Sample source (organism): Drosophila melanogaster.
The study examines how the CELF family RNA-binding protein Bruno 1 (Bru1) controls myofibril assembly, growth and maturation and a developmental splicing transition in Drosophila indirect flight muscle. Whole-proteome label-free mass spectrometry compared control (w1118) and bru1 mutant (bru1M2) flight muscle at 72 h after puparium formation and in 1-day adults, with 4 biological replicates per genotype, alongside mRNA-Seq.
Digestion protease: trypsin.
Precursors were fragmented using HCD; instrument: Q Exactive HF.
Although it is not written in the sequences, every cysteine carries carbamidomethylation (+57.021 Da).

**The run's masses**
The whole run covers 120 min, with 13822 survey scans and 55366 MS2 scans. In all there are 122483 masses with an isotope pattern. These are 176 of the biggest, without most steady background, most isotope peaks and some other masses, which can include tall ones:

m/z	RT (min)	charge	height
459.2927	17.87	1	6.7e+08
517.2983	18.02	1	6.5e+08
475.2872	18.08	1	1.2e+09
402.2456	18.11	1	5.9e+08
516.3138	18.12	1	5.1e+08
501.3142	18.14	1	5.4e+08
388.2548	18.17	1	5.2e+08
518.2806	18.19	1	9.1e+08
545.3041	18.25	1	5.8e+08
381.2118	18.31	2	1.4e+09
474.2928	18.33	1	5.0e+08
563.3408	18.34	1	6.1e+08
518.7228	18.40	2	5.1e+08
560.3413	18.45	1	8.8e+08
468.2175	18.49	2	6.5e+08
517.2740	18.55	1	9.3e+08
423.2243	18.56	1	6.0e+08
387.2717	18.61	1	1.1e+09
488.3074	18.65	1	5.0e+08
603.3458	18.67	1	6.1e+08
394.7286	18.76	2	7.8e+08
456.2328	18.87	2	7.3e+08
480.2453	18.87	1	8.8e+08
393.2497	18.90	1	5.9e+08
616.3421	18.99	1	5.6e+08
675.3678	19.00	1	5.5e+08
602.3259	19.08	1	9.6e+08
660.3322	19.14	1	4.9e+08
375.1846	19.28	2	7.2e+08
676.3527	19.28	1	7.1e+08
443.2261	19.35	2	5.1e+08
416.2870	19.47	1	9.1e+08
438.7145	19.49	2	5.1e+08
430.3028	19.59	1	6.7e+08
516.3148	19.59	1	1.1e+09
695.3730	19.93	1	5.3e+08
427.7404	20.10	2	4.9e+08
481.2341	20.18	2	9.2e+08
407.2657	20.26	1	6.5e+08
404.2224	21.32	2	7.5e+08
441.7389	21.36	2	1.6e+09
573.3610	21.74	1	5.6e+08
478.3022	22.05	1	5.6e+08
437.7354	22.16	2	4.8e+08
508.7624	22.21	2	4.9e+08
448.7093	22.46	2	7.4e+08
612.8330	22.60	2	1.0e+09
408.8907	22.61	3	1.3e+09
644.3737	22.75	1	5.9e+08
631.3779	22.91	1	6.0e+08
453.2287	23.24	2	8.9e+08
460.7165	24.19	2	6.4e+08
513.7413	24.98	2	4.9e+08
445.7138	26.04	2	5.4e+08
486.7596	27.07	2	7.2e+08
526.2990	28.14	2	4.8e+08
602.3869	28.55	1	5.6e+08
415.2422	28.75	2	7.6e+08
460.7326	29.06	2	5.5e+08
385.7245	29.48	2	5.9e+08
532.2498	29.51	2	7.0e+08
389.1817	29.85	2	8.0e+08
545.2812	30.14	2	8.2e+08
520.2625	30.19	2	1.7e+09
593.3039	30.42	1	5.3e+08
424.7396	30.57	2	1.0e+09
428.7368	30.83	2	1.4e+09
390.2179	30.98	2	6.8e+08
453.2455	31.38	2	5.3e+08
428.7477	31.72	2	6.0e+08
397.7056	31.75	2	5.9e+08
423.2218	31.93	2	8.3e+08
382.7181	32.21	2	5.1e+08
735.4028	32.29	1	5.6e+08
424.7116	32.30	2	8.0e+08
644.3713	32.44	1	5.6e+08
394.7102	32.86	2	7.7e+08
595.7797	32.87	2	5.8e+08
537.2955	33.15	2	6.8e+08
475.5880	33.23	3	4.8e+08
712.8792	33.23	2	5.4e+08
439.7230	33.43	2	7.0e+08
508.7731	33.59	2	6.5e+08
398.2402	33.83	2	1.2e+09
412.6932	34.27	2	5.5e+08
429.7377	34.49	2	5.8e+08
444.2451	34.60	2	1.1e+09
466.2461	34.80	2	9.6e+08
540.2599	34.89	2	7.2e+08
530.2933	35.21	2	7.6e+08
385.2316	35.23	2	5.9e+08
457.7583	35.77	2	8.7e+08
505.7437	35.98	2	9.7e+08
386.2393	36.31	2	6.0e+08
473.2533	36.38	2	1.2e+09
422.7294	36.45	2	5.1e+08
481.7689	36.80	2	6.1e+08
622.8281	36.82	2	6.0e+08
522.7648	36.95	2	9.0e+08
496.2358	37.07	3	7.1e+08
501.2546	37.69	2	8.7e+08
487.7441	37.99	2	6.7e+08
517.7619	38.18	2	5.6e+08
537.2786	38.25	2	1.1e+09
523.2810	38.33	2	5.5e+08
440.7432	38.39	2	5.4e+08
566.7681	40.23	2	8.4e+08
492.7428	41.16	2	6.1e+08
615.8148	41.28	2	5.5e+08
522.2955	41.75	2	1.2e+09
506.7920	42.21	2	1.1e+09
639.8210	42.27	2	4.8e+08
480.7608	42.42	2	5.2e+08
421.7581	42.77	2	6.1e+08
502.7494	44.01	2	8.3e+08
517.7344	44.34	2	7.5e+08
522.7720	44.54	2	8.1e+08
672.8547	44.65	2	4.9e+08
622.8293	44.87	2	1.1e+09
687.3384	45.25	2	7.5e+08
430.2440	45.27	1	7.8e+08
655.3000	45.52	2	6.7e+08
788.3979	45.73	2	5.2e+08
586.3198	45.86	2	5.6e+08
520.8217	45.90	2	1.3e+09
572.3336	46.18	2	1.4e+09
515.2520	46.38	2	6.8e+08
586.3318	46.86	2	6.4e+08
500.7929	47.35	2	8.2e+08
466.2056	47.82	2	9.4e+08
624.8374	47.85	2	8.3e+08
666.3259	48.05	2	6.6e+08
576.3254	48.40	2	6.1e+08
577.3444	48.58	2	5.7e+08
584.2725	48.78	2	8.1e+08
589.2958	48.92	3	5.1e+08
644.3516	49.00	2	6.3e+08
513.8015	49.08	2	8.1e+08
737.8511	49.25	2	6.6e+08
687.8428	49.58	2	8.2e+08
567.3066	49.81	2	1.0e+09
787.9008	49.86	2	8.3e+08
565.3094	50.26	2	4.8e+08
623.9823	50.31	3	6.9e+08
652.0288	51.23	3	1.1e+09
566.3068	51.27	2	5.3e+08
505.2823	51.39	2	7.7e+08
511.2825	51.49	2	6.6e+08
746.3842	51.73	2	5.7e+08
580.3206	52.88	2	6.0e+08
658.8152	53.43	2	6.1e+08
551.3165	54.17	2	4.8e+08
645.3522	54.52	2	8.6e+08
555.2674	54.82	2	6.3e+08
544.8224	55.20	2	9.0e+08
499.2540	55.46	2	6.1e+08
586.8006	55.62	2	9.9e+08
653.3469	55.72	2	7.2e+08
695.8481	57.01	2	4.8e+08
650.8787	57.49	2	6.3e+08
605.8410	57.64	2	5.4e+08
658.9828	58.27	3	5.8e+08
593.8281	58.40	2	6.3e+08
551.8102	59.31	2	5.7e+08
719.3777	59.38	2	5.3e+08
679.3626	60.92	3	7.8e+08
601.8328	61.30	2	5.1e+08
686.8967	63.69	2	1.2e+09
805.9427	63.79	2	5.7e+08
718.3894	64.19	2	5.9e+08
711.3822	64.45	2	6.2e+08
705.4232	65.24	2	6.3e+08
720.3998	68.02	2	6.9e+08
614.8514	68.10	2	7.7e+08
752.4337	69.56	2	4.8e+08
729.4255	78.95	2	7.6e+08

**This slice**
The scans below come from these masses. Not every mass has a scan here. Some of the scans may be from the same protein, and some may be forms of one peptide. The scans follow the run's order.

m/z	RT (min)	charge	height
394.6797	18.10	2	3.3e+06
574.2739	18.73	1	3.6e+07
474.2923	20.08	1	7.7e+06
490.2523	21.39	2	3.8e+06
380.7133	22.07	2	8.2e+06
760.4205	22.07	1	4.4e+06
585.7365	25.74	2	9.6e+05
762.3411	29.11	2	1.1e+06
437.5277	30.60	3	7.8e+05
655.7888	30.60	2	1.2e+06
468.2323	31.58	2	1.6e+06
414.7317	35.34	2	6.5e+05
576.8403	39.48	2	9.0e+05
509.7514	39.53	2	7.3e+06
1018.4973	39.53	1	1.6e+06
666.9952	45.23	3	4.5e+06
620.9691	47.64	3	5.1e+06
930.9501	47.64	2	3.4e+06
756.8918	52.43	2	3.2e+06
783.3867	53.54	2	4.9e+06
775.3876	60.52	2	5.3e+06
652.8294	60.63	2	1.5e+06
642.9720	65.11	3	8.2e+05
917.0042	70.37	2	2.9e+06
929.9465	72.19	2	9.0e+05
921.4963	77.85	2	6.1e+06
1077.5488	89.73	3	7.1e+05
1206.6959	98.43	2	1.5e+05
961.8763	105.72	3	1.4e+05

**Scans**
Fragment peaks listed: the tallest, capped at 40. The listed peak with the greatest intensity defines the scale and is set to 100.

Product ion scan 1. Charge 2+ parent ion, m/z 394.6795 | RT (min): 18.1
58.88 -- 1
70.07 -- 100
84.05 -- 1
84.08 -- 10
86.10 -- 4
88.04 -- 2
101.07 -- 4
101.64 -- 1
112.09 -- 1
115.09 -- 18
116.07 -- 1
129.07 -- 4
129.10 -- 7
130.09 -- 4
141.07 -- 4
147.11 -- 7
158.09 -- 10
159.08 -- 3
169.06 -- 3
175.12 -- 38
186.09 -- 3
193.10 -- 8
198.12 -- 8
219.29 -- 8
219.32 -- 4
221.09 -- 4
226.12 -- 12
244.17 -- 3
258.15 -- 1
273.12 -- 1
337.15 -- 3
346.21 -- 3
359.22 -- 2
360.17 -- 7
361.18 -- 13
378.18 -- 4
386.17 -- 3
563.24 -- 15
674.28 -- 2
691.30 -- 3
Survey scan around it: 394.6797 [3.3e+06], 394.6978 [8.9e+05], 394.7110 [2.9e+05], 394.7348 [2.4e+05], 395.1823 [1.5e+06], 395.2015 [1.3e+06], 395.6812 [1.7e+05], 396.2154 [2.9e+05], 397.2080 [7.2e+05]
Best hit: PQSDADR
ID confidence: 95%
From: Glycogen phosphorylase (Glyp, Q9XTL9)
Ions assigned:
immonium P	70.07
immonium Q-NH3	84.05
immonium D	88.04
immonium Q	101.07
immonium R-NH3	112.09
y1-NH3	158.09
y1	175.12
a2	198.12
b2	226.12
y2-NH3	273.12
y6-H2O^2	337.15
y3	361.18
precursor-NH3^2	386.17
y5	563.24
y6-NH3	674.28
y6	691.30

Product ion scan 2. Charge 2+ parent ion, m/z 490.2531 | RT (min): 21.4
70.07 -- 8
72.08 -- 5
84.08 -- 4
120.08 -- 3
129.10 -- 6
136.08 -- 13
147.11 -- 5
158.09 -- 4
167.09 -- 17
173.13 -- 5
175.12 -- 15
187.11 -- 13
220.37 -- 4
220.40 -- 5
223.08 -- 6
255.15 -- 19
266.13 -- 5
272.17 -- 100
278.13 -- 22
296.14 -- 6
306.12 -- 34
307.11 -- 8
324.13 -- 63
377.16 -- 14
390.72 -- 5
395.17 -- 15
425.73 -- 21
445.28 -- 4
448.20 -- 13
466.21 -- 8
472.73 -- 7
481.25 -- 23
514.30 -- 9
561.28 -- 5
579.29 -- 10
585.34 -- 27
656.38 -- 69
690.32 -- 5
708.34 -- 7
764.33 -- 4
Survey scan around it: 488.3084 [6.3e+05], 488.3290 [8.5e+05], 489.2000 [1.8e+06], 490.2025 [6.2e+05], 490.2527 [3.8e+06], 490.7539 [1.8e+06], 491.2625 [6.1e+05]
Best hit: [+42.0106]-NHTANKPR
ID confidence: 90%
From: AT13539p (BcDNA:AT13539, Q9VPP7)
Ions assigned:
immonium P	70.07
immonium K-NH3	84.08
y1-NH3	158.09
y1	175.12
y2-NH3	255.15
a2	266.13
y2	272.17
b3-H2O	377.16
b3	395.17
b4-H2O	448.20
b4	466.21
precursor-H2O^2	481.25
b6	708.34

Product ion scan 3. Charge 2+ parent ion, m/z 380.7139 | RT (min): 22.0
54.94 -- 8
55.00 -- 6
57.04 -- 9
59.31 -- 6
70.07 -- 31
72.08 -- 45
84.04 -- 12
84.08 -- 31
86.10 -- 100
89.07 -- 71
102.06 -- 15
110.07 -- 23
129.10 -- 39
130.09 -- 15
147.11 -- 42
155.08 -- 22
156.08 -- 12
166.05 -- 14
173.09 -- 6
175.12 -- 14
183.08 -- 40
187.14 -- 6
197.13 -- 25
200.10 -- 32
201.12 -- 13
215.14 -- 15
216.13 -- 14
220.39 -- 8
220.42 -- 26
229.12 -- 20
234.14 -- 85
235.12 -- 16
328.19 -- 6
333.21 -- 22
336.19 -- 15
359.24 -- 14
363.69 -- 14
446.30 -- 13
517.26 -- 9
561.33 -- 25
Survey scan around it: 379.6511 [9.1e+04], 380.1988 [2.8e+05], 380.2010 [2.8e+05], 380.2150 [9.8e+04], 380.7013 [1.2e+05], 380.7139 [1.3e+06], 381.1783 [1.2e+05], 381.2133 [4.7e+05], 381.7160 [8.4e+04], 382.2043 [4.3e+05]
Best hit: AQDLVSK
ID confidence: 99%
From: Glycogen phosphorylase (Glyp, Q9XTL9)
Ions assigned:
immonium V	72.08
immonium Q-NH3	84.04
immonium K-NH3	84.08
immonium L/I	86.10
y1-H2O	129.10
y1-NH3	130.09
y1	147.11
b2-NH3	183.08
b2	200.10
int. DL-CO	201.12
y4-NH3^2	215.14
y2-H2O	216.13
int. DL	229.12
y2	234.14
int. DLV	328.19
y3	333.21
y6-H2O^2	336.19
y4	446.30
y5	561.33

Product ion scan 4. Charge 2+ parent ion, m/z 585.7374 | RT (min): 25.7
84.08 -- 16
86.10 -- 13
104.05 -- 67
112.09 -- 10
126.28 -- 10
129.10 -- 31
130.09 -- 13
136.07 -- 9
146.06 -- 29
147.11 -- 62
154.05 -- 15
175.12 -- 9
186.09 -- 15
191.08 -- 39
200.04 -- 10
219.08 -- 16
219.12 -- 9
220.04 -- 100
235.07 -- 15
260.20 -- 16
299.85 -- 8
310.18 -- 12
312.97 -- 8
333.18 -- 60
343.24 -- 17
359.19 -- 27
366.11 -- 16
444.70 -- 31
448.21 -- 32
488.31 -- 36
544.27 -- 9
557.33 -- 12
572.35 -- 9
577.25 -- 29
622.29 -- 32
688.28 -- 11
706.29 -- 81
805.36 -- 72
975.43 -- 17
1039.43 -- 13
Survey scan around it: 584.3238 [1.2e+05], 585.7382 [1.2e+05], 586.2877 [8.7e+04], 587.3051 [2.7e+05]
Best hit: MSM[+15.9949]VEEDGEK
ID confidence: 95%
From: Glycogen phosphorylase (Glyp, Q9XTL9)
Ions assigned:
immonium K-NH3	84.08
immonium M	104.05
y1-H2O	129.10
y1-NH3	130.09
y1	147.11
a2	191.08
b2	219.08
int. SM[+15.9949]	235.07
y3	333.18
b3	366.11
y4	448.21
y5	577.25
y6-H2O	688.28
y6	706.29
y7	805.36
y9-CH4SO	975.43
y9	1039.43

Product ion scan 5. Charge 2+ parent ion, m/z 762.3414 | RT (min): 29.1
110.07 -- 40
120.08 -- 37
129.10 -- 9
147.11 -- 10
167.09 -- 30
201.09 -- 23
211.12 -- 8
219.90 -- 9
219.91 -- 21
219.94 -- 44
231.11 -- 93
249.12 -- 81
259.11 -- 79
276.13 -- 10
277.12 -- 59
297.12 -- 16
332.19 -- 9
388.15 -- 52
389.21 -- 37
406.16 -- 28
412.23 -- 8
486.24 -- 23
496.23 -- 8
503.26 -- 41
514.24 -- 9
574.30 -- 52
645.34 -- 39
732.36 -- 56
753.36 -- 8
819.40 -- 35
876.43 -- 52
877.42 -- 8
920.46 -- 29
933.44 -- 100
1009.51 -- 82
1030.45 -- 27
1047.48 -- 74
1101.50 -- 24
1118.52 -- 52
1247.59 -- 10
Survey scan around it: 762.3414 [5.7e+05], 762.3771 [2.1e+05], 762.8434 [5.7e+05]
Best hit: EFEANGGSSAANGGGAK
ID confidence: 99%
From: High mobility group protein D (HmgD, Q05783)
Ions assigned:
immonium F	120.08
y1-H2O	129.10
y1	147.11
int. EA	201.09
a2	249.12
b2-H2O	259.11
b2	277.12
y4	332.19
b3-H2O	388.15
y5	389.21
b3	406.16
y6-NH3	486.24
y6	503.26
y7	574.30
y8	645.34
y9	732.36
y10	819.40
y11	876.43
y12	933.44
y13-NH3	1030.45
y13	1047.48
y14-NH3	1101.50
y14	1118.52

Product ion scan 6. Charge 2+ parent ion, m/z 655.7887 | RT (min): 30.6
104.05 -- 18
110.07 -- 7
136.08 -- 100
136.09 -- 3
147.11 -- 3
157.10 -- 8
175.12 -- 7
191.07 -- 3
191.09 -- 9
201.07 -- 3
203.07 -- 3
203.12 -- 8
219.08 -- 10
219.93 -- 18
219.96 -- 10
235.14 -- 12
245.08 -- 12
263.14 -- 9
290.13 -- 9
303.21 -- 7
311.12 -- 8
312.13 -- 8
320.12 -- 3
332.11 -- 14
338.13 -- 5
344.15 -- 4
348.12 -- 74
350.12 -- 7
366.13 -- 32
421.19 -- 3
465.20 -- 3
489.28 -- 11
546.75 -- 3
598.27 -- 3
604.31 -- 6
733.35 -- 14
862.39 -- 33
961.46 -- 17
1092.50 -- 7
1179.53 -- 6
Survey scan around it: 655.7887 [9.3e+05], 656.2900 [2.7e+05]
Best hit: MSMVEEDGEKR
ID confidence: 99%
From: Glycogen phosphorylase (Glyp, Q9XTL9)
Ions assigned:
immonium M	104.05
y1	175.12
a2	191.09
b2-H2O	201.07
b2	219.08
y2	303.21
b3-H2O	332.11
b3	350.12
y4	489.28
y9^2	546.75
y5	604.31
y6	733.35
y7	862.39
y8	961.46
y9	1092.50
y10	1179.53

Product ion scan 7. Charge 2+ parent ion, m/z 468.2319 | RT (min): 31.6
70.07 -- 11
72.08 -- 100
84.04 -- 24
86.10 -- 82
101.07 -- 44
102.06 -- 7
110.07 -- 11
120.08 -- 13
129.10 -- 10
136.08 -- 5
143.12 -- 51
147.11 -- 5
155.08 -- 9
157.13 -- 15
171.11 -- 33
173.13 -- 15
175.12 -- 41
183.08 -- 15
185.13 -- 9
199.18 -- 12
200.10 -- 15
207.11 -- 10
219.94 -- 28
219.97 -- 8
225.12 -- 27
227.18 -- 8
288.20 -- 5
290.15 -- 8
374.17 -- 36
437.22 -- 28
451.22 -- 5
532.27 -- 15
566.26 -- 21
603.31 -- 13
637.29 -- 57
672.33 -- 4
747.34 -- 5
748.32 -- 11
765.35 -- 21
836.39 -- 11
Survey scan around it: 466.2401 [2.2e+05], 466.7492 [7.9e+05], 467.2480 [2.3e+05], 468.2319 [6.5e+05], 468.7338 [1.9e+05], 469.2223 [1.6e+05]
Best hit: VAQAEFDR
ID confidence: 99%
From: Endophilin B, isoform A (EndoB, Q8SYD9)
Ions assigned:
immonium V	72.08
immonium E-H2O	84.04
immonium Q	101.07
immonium E	102.06
immonium F	120.08
a2	143.12
b2	171.11
y1	175.12
int. AQ	200.10
y2	290.15
y6-H2O^2	374.17
y3	437.22
y4	566.26
y5	637.29
y6-H2O	747.34
y6-NH3	748.32
y6	765.35
y7	836.39

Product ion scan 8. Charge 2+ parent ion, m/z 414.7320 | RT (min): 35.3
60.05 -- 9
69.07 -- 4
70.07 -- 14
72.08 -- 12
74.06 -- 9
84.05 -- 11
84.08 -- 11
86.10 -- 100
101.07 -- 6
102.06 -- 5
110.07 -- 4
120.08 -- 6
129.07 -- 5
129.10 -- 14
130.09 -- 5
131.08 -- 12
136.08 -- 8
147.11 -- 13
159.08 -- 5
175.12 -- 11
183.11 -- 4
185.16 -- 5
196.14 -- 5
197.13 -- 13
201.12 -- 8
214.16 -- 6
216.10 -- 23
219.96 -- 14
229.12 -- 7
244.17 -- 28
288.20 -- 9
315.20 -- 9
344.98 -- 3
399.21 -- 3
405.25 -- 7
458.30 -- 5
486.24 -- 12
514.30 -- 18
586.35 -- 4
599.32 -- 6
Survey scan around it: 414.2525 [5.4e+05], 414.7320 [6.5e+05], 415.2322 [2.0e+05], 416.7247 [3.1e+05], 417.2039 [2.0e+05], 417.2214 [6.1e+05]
Best hit: TNVPEIR
ID confidence: 95%
From: AMP deaminase (AMPdeam, X2JEY5)
Ions assigned:
immonium P	70.07
immonium V	72.08
a1	74.06
immonium E-H2O	84.05
immonium L/I	86.10
immonium E	102.06
y1	175.12
int. VP	197.13
b2	216.10
y2	288.20
y4	514.30

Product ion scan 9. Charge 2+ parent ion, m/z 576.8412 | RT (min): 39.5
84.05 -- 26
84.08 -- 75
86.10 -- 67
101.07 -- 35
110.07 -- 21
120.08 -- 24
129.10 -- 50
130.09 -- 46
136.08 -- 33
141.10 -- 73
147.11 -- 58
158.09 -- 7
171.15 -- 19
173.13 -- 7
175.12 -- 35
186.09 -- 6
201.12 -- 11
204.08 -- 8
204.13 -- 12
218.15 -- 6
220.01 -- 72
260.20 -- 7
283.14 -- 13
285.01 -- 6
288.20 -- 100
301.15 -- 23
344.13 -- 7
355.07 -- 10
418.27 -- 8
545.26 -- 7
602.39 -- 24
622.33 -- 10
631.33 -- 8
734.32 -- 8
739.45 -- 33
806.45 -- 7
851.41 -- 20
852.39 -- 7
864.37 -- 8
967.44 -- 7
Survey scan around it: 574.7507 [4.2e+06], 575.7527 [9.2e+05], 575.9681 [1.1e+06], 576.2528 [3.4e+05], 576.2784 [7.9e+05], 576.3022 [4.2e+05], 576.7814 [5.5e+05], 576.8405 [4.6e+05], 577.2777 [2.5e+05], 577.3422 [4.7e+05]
Best hit: ATQLHAIASLK
ID confidence: 99%
From: Sodium/potassium/calcium exchanger Nckx30C (Nckx30C, Q9U6A0)
Ions assigned:
immonium Q-NH3	84.05
immonium K-NH3	84.08
immonium L/I	86.10
immonium Q	101.07
immonium H	110.07
y1-H2O	129.10
y1-NH3	130.09
y1	147.11
y2	260.20
b3-H2O	283.14
b3	301.15
y4	418.27
y6	602.39
b6	622.33
y7	739.45
b8	806.45

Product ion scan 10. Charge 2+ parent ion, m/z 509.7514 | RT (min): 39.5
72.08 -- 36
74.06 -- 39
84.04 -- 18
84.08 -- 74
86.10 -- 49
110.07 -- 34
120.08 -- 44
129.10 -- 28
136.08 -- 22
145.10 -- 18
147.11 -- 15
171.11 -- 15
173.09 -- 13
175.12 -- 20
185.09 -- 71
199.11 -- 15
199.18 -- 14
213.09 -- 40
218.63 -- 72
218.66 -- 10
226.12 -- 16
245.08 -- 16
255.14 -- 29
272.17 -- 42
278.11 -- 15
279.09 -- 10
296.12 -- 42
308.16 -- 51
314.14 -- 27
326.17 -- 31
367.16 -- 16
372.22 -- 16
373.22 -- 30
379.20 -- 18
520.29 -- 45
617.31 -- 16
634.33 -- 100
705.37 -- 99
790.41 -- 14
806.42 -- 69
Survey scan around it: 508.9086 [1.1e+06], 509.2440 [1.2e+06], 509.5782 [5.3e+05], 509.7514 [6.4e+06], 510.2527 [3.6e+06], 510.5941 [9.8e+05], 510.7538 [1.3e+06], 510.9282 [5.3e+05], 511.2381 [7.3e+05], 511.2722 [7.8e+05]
Best hit: DPTANFTPR
ID confidence: 99%
From: Glycogen phosphorylase (Glyp, Q9XTL9)
Ions assigned:
immonium T	74.06
immonium F	120.08
int. TA-CO	145.10
int. PT-CO	171.11
int. TA	173.09
y1	175.12
a2	185.09
int. PT	199.11
b2	213.09
y2-NH3	255.14
y2	272.17
b3-H2O	296.12
b3	314.14
b4-H2O	367.16
y3	373.22
y4	520.29
y5-NH3	617.31
y5	634.33
y6	705.37
y7	806.42

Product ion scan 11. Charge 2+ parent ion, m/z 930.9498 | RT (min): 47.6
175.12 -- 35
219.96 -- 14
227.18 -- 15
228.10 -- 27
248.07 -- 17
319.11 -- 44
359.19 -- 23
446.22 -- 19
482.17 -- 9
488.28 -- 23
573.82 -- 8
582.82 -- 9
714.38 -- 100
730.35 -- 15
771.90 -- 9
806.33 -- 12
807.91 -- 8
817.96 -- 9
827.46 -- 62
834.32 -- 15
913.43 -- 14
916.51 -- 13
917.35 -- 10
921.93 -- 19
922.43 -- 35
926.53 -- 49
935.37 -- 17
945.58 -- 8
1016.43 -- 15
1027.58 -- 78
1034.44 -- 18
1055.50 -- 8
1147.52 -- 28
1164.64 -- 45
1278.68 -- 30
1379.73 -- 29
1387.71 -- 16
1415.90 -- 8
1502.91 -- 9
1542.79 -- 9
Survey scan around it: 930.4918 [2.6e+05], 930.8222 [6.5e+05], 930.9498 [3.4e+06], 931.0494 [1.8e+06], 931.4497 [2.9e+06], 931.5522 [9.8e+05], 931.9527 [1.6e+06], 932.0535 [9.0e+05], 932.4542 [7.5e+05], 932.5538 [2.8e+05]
Best hit: SCAYTNHTVLPEALER
ID confidence: 99%
From: Glycogen phosphorylase (Glyp, Q9XTL9)
Ions assigned:
y1	175.12
b2	248.07
b3	319.11
b4	482.17
y4	488.28
y10-H2O^2	573.82
y10^2	582.82
y6	714.38
y13^2	771.90
a7	806.33
y7	827.46
b7	834.32
b8-H2O	917.35
precursor-NH3^2	922.43
y8	926.53
b8	935.37
b9-H2O	1016.43
y9	1027.58
b9	1034.44
b10	1147.52
y10	1164.64
y11	1278.68
y12	1379.73
y13	1542.79

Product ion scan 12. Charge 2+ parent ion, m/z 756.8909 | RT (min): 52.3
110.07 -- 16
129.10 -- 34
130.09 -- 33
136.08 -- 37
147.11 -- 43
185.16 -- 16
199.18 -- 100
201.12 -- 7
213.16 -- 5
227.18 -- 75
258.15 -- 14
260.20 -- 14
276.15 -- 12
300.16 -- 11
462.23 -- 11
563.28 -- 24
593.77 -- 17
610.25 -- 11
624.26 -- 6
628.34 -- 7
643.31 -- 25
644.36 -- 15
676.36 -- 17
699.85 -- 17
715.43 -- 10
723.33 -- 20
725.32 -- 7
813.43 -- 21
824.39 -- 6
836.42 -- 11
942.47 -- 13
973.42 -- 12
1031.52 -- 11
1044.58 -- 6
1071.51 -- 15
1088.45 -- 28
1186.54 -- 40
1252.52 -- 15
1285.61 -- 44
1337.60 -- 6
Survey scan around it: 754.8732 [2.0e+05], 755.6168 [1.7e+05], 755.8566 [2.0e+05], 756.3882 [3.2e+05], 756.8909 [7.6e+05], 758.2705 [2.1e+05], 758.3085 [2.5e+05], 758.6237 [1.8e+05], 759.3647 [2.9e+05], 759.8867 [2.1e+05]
Best hit: ILVDEEHLTWEK picked at isotope +1
ID confidence: 99%
From: Glycogen phosphorylase (Glyp, Q9XTL9)
Ions assigned:
immonium H	110.07
y1-H2O	129.10
y1-NH3	130.09
y1	147.11
int. LV-CO	185.16
a2	199.18
int. LV	213.16
b2	227.18
y2-H2O	258.15
y2	276.15
y3	462.23
y4	563.28
y9^2	593.77
y10^2	643.31
y5	676.36
y11^2	699.85
y6	813.43
b7	836.42
y7	942.47
y8	1071.51
y9	1186.54
y10	1285.61

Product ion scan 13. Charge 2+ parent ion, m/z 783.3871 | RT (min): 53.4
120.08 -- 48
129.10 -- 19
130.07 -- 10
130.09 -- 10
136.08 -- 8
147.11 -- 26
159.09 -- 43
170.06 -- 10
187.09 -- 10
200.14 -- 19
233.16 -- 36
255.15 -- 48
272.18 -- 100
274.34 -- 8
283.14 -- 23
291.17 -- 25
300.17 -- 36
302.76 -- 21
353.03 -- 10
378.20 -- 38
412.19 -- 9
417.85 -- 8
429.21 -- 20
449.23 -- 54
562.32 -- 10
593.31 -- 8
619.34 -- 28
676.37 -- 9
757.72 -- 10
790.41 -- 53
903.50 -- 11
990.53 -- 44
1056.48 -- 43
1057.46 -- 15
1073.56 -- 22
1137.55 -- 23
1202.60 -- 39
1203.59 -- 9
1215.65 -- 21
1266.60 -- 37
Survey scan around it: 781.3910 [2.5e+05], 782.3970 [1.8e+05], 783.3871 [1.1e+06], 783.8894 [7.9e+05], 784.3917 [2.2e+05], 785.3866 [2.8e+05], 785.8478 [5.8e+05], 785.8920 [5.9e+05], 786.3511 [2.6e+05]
Best hit: WLEM[+15.9949]SINNIASSGK
ID confidence: 99%
From: Glycogen phosphorylase (Glyp, Q9XTL9)
Ions assigned:
y1-H2O	129.10
y1-NH3	130.09
y1	147.11
immonium W	159.09
a2	272.18
y3	291.17
b2	300.17
y4	378.20
b3	429.21
y5	449.23
y6	562.32
y7	676.37
y8	790.41
y9	903.50
y10	990.53
y11-CH4SO	1073.56
y11	1137.55
y12-CH4SO	1202.60
y12	1266.60

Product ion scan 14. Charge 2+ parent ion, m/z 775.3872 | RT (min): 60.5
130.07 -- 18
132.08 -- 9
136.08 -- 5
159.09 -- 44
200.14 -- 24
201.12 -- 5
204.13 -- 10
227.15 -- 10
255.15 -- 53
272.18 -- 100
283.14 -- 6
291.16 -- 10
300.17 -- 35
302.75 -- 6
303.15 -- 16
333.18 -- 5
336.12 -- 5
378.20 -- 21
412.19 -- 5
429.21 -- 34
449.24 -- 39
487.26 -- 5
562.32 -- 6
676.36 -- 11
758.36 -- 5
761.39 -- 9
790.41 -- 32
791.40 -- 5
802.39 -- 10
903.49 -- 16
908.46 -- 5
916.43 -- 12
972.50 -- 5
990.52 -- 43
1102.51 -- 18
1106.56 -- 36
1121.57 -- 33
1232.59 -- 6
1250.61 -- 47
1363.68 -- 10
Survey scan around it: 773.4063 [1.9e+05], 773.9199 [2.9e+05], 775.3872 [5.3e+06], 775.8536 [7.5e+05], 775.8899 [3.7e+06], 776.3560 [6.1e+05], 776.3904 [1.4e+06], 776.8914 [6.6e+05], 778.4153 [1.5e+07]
Against scan 13, the neutral mass is about 16.00 Da lighter. Shared peaks include scan 13's y3, y4, y5, y6, y7, y8, y9 and y10. Moved by the same mass: scan 13's y11 to 1121.57, y12 to 1250.61.
Best hit: WLEMSINNIASSGK
ID confidence: 99%
From: Glycogen phosphorylase (Glyp, Q9XTL9)
Ions assigned:
immonium W	159.09
int. SI	201.12
y2	204.13
a2	272.18
y3	291.16
b2	300.17
y4	378.20
b3	429.21
y5	449.24
y6	562.32
y7	676.36
y8	790.41
y9	903.49
y10-H2O	972.50
y10	990.52
y11	1121.57
y12-H2O	1232.59
y12	1250.61
y13	1363.68
Probable second peptide in the scan: YDGIWNWESPQR [z=2] - b3 336.12, y4 487.26, y6 802.39, y7 916.43, y8 1102.51

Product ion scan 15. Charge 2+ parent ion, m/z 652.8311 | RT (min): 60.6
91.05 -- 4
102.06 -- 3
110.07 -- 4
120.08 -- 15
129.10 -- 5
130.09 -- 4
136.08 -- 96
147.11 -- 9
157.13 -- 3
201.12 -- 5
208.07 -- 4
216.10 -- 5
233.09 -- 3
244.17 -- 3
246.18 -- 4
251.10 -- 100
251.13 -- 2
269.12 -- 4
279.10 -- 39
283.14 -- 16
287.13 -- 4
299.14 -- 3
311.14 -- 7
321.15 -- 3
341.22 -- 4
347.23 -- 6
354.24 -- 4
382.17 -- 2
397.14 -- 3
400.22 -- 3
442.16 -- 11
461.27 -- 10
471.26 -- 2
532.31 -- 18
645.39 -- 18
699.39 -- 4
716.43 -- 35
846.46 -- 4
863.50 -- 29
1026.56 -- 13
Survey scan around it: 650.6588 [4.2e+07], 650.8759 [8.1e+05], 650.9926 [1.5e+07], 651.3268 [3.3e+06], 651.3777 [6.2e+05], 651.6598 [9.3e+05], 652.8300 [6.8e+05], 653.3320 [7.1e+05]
Best hit: DYYFALANTVK
ID confidence: 99%
From: Glycogen phosphorylase (Glyp, Q9XTL9)
Ions assigned:
immonium F	120.08
y1-H2O	129.10
y1-NH3	130.09
immonium Y	136.08
y1	147.11
int. TV	201.12
int. NT	216.10
y2	246.18
a2	251.10
int. ANT-H2O	269.12
b2	279.10
int. YF-CO	283.14
int. ANT	287.13
int. YF	311.14
y3	347.23
int. LANT	400.22
b3	442.16
y4	461.27
y5	532.31
y6	645.39
y7	716.43
y8-NH3	846.46
y8	863.50
y9	1026.56

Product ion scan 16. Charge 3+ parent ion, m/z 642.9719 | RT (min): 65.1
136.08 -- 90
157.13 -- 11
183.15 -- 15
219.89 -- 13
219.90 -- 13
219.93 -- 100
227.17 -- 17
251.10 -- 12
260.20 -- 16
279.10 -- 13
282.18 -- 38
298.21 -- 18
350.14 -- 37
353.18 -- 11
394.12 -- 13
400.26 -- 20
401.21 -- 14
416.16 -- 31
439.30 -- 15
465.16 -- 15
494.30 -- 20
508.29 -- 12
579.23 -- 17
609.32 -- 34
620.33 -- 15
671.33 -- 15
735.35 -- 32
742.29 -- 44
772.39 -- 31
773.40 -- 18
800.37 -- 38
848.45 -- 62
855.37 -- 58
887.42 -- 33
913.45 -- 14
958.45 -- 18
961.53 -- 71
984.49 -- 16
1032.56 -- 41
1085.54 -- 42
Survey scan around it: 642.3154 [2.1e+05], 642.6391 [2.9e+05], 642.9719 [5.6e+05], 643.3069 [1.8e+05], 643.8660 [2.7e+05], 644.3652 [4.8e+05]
Best hit: YDHYYLLADYDAYIK picked at isotope +1
ID confidence: 99%
From: Glycogen phosphorylase (Glyp, Q9XTL9)
Ions assigned:
immonium Y	136.08
a2	251.10
y2	260.20
b2	279.10
int. LLA	298.21
int. ADY	350.14
int. DYD	394.12
b3	416.16
int. ADYD	465.16
y4	494.30
b4	579.23
y5	609.32
b5	742.29
y6	772.39
b6	855.37
y7	887.42
y8	958.45

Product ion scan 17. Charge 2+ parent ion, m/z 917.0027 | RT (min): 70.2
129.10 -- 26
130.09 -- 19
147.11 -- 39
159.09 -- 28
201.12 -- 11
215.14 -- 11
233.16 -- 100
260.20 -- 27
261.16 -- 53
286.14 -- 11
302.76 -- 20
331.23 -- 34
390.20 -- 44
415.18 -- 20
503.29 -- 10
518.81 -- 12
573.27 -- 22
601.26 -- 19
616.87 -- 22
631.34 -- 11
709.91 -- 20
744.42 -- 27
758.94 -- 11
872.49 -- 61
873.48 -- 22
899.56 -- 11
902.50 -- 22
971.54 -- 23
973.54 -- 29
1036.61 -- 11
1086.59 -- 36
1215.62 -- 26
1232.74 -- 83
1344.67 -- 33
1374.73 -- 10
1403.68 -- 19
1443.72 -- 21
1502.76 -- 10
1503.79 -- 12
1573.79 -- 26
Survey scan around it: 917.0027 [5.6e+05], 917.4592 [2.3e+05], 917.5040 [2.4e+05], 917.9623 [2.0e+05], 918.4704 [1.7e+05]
Best hit: IGDEWPVHLDQLVALK
ID confidence: 99%
From: Glycogen phosphorylase (Glyp, Q9XTL9)
Ions assigned:
y1-H2O	129.10
y1-NH3	130.09
y1	147.11
immonium W	159.09
y2	260.20
b3	286.14
y3	331.23
b4	415.18
y9^2	518.81
b5	601.26
y11^2	616.87
y12^2	709.91
y8	899.56
y9	1036.61
y11	1232.74
b12	1403.68
b13	1502.76
b14	1573.79

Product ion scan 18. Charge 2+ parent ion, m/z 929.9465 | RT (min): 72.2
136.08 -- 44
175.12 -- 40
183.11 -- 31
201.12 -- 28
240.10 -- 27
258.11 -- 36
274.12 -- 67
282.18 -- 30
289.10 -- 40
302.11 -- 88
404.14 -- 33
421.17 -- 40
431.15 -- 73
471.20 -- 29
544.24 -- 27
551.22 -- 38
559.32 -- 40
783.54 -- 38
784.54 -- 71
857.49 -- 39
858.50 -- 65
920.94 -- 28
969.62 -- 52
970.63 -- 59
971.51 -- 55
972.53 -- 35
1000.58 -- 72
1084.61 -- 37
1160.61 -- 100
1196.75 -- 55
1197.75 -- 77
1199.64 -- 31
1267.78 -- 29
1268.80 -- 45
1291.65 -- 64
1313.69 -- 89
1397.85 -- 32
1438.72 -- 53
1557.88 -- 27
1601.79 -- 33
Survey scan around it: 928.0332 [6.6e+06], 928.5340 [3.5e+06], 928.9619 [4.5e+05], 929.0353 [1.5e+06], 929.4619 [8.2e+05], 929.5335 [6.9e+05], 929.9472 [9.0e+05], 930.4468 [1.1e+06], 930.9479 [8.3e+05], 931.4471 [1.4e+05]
Best hit: QEYFMCAATLQDIIR
ID confidence: 99%
From: Glycogen phosphorylase (Glyp, Q9XTL9)
Ions assigned:
immonium Y	136.08
y1	175.12
b2-H2O	240.10
b2	258.11
b3-NH3	404.14
b3	421.17
b4-NH3	551.22
y7	858.50
precursor-H2O^2	920.94
y9	1000.58
y10	1160.61
y11	1291.65
y12	1438.72
y13	1601.79

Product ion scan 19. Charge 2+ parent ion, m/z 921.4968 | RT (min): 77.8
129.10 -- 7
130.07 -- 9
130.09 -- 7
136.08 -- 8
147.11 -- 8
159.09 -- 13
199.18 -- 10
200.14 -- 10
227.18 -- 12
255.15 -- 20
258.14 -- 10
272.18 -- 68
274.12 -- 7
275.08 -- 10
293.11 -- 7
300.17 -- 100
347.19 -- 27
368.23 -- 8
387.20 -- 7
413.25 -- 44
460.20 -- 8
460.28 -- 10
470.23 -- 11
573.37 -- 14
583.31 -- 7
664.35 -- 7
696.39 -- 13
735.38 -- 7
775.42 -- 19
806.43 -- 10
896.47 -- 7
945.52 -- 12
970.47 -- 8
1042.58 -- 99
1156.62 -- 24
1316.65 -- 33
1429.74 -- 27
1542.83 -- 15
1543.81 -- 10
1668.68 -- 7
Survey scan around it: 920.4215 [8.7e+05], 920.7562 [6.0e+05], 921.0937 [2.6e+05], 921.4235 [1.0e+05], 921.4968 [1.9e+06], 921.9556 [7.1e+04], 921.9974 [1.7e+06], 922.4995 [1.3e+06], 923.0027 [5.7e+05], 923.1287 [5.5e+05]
Best hit: WLLLCNPGLSDLIAEK
ID confidence: 99%
From: Glycogen phosphorylase (Glyp, Q9XTL9)
Ions assigned:
y1-H2O	129.10
y1-NH3	130.09
y1	147.11
immonium W	159.09
int. LL-CO	199.18
int. LL	227.18
y2-H2O	258.14
a2	272.18
int. LC	274.12
int. CN	275.08
b2	300.17
y3	347.19
int. LLC	387.20
b3	413.25
y4	460.28
int. PGLSD	470.23
int. PGLSDL	583.31
y7	775.42
y9	945.52
y10	1042.58
y11	1156.62
y12	1316.65
y13	1429.74
y14	1542.83

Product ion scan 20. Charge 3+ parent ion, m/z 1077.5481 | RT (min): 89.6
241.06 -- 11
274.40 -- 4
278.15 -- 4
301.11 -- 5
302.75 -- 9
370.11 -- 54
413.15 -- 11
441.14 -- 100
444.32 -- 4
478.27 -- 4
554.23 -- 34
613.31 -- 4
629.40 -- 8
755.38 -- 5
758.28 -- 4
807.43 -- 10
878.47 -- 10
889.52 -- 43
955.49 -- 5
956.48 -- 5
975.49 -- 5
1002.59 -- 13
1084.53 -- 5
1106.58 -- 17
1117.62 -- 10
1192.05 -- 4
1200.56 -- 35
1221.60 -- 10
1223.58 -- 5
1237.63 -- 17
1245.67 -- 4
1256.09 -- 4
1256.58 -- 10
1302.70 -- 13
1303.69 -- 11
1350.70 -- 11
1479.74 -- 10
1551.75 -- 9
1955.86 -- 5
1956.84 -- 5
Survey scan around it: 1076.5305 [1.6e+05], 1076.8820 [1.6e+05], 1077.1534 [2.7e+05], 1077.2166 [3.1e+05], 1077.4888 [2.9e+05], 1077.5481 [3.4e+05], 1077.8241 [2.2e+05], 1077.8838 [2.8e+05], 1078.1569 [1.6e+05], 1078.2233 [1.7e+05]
Best hit: LSNLEHLALDMIEAGGDFGQDLPYGQALIK picked at isotope +2
ID confidence: 90%
From: Endophilin B, isoform A (EndoB, Q8SYD9)
Ions assigned:
int. GQD	301.11
y4	444.32
y6	629.40
b7	807.43
b8	878.47
y8	889.52
y9	1002.59
b10	1106.58
y10	1117.62
b11	1237.63
y11	1245.67
y12	1302.70
b12	1350.70
b13	1479.74

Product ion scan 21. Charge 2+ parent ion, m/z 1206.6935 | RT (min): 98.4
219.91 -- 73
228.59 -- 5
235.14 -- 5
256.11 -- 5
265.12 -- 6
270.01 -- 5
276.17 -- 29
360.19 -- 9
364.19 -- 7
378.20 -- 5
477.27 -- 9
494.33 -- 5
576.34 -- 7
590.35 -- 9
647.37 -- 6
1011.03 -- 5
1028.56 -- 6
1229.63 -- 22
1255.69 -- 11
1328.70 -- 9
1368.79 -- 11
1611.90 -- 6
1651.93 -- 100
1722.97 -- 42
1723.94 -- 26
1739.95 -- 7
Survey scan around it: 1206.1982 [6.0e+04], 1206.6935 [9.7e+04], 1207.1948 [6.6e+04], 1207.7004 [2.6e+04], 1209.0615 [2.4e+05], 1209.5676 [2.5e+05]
Best hit: LTYVLVAPLLVPMWLTLPDTR picked at isotope +1
ID confidence: 90%
From: Sodium/potassium/calcium exchanger Nckx30C (Nckx30C, Q9U6A0)
Ions assigned:
int. TY	265.12
y2	276.17
b3-H2O	360.19
int. TYV	364.19
b3	378.20
b4	477.27
b5	590.35
y10	1229.63
y11	1328.70
y14	1651.93
y15	1722.97

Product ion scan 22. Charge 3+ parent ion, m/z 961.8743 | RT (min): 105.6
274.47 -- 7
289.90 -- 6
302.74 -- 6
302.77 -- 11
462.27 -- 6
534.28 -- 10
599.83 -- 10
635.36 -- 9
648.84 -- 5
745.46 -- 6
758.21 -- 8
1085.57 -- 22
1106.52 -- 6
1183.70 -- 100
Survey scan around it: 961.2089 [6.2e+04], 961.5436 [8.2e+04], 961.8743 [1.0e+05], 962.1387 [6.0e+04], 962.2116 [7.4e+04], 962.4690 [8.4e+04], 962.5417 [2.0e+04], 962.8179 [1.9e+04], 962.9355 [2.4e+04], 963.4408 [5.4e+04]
Best hit: IPPEVMGLTFLAAGTSIPDLITSVIVAR picked at isotope +2
ID confidence: 60%
Other possibilities: something unlisted, probability 40%
From: Sodium/potassium/calcium exchanger Nckx30C (Nckx30C, Q9U6A0), if the peptide is right
Ions assigned:
y7	745.46
b10	1085.57
y11	1183.70

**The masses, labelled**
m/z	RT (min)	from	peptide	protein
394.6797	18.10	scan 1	PQSDADR	Glyp
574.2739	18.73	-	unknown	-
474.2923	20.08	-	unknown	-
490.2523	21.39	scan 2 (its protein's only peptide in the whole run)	[+42.0106]-NHTANKPR	AT13539p (Q9VPP7) (rests on one peptide)
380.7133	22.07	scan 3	AQDLVSK	Glyp
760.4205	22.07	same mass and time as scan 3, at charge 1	AQDLVSK	Glyp
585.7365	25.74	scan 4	MSM[+15.9949]VEEDGEK	Glyp
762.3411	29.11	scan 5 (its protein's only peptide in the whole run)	EFEANGGSSAANGGGAK	HmgD (rests on one peptide)
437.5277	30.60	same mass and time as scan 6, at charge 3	MSMVEEDGEKR	Glyp
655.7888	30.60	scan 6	MSMVEEDGEKR	Glyp
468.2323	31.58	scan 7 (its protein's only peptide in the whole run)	VAQAEFDR	EndoB (rests on one peptide)
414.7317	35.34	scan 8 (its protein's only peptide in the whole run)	TNVPEIR	AMPdeam (rests on one peptide)
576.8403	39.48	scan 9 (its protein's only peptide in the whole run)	ATQLHAIASLK	Nckx30C (rests on one peptide)
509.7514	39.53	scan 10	DPTANFTPR	Glyp
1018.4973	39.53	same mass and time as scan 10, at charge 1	DPTANFTPR	Glyp
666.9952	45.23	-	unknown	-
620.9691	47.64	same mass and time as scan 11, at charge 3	SCAYTNHTVLPEALER	Glyp
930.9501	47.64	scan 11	SCAYTNHTVLPEALER	Glyp
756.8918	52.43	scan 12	ILVDEEHLTWEK picked at isotope +1	Glyp
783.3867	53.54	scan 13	WLEM[+15.9949]SINNIASSGK	Glyp
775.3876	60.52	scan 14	WLEMSINNIASSGK	Glyp
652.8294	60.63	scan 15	DYYFALANTVK	Glyp
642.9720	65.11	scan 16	YDHYYLLADYDAYIK picked at isotope +1	Glyp
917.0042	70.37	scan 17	IGDEWPVHLDQLVALK	Glyp
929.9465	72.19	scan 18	QEYFMCAATLQDIIR	Glyp
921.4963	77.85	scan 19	WLLLCNPGLSDLIAEK	Glyp
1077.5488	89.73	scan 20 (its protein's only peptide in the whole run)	LSNLEHLALDMIEAGGDFGQDLPYGQALIK picked at isotope +2	EndoB (rests on one peptide)
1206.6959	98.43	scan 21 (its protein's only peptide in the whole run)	LTYVLVAPLLVPMWLTLPDTR picked at isotope +1	Nckx30C (rests on one peptide)
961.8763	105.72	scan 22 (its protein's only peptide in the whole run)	IPPEVMGLTFLAAGTSIPDLITSVIVAR picked at isotope +2 (uncertain)	Nckx30C, if the peptide is right (rests on one peptide)

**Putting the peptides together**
- Scans 1, 3, 4, 6, 10, 11, 12, 13, 14, 15, 16, 17, 18 and 19: 13 peptides of Glycogen phosphorylase (Glyp, Q9XTL9). These scans cover residues 4-10, 51-61, 296-310, 353-364, 372-387, 429-439, 492-523, 594-602, 769-790 and 798-811 of its 844 residues.
- Scans 7 and 20: 2 peptides of Endophilin B, isoform A (EndoB, Q8SYD9). These scans cover residues 93-122 and 211-218 of its 390 residues.
- Scans 9 and 21: 2 peptides of Sodium/potassium/calcium exchanger Nckx30C (Nckx30C, Q9U6A0). These scans cover residues 592-602 and 694-714 of its 881 residues. Scan 22 may belong here too.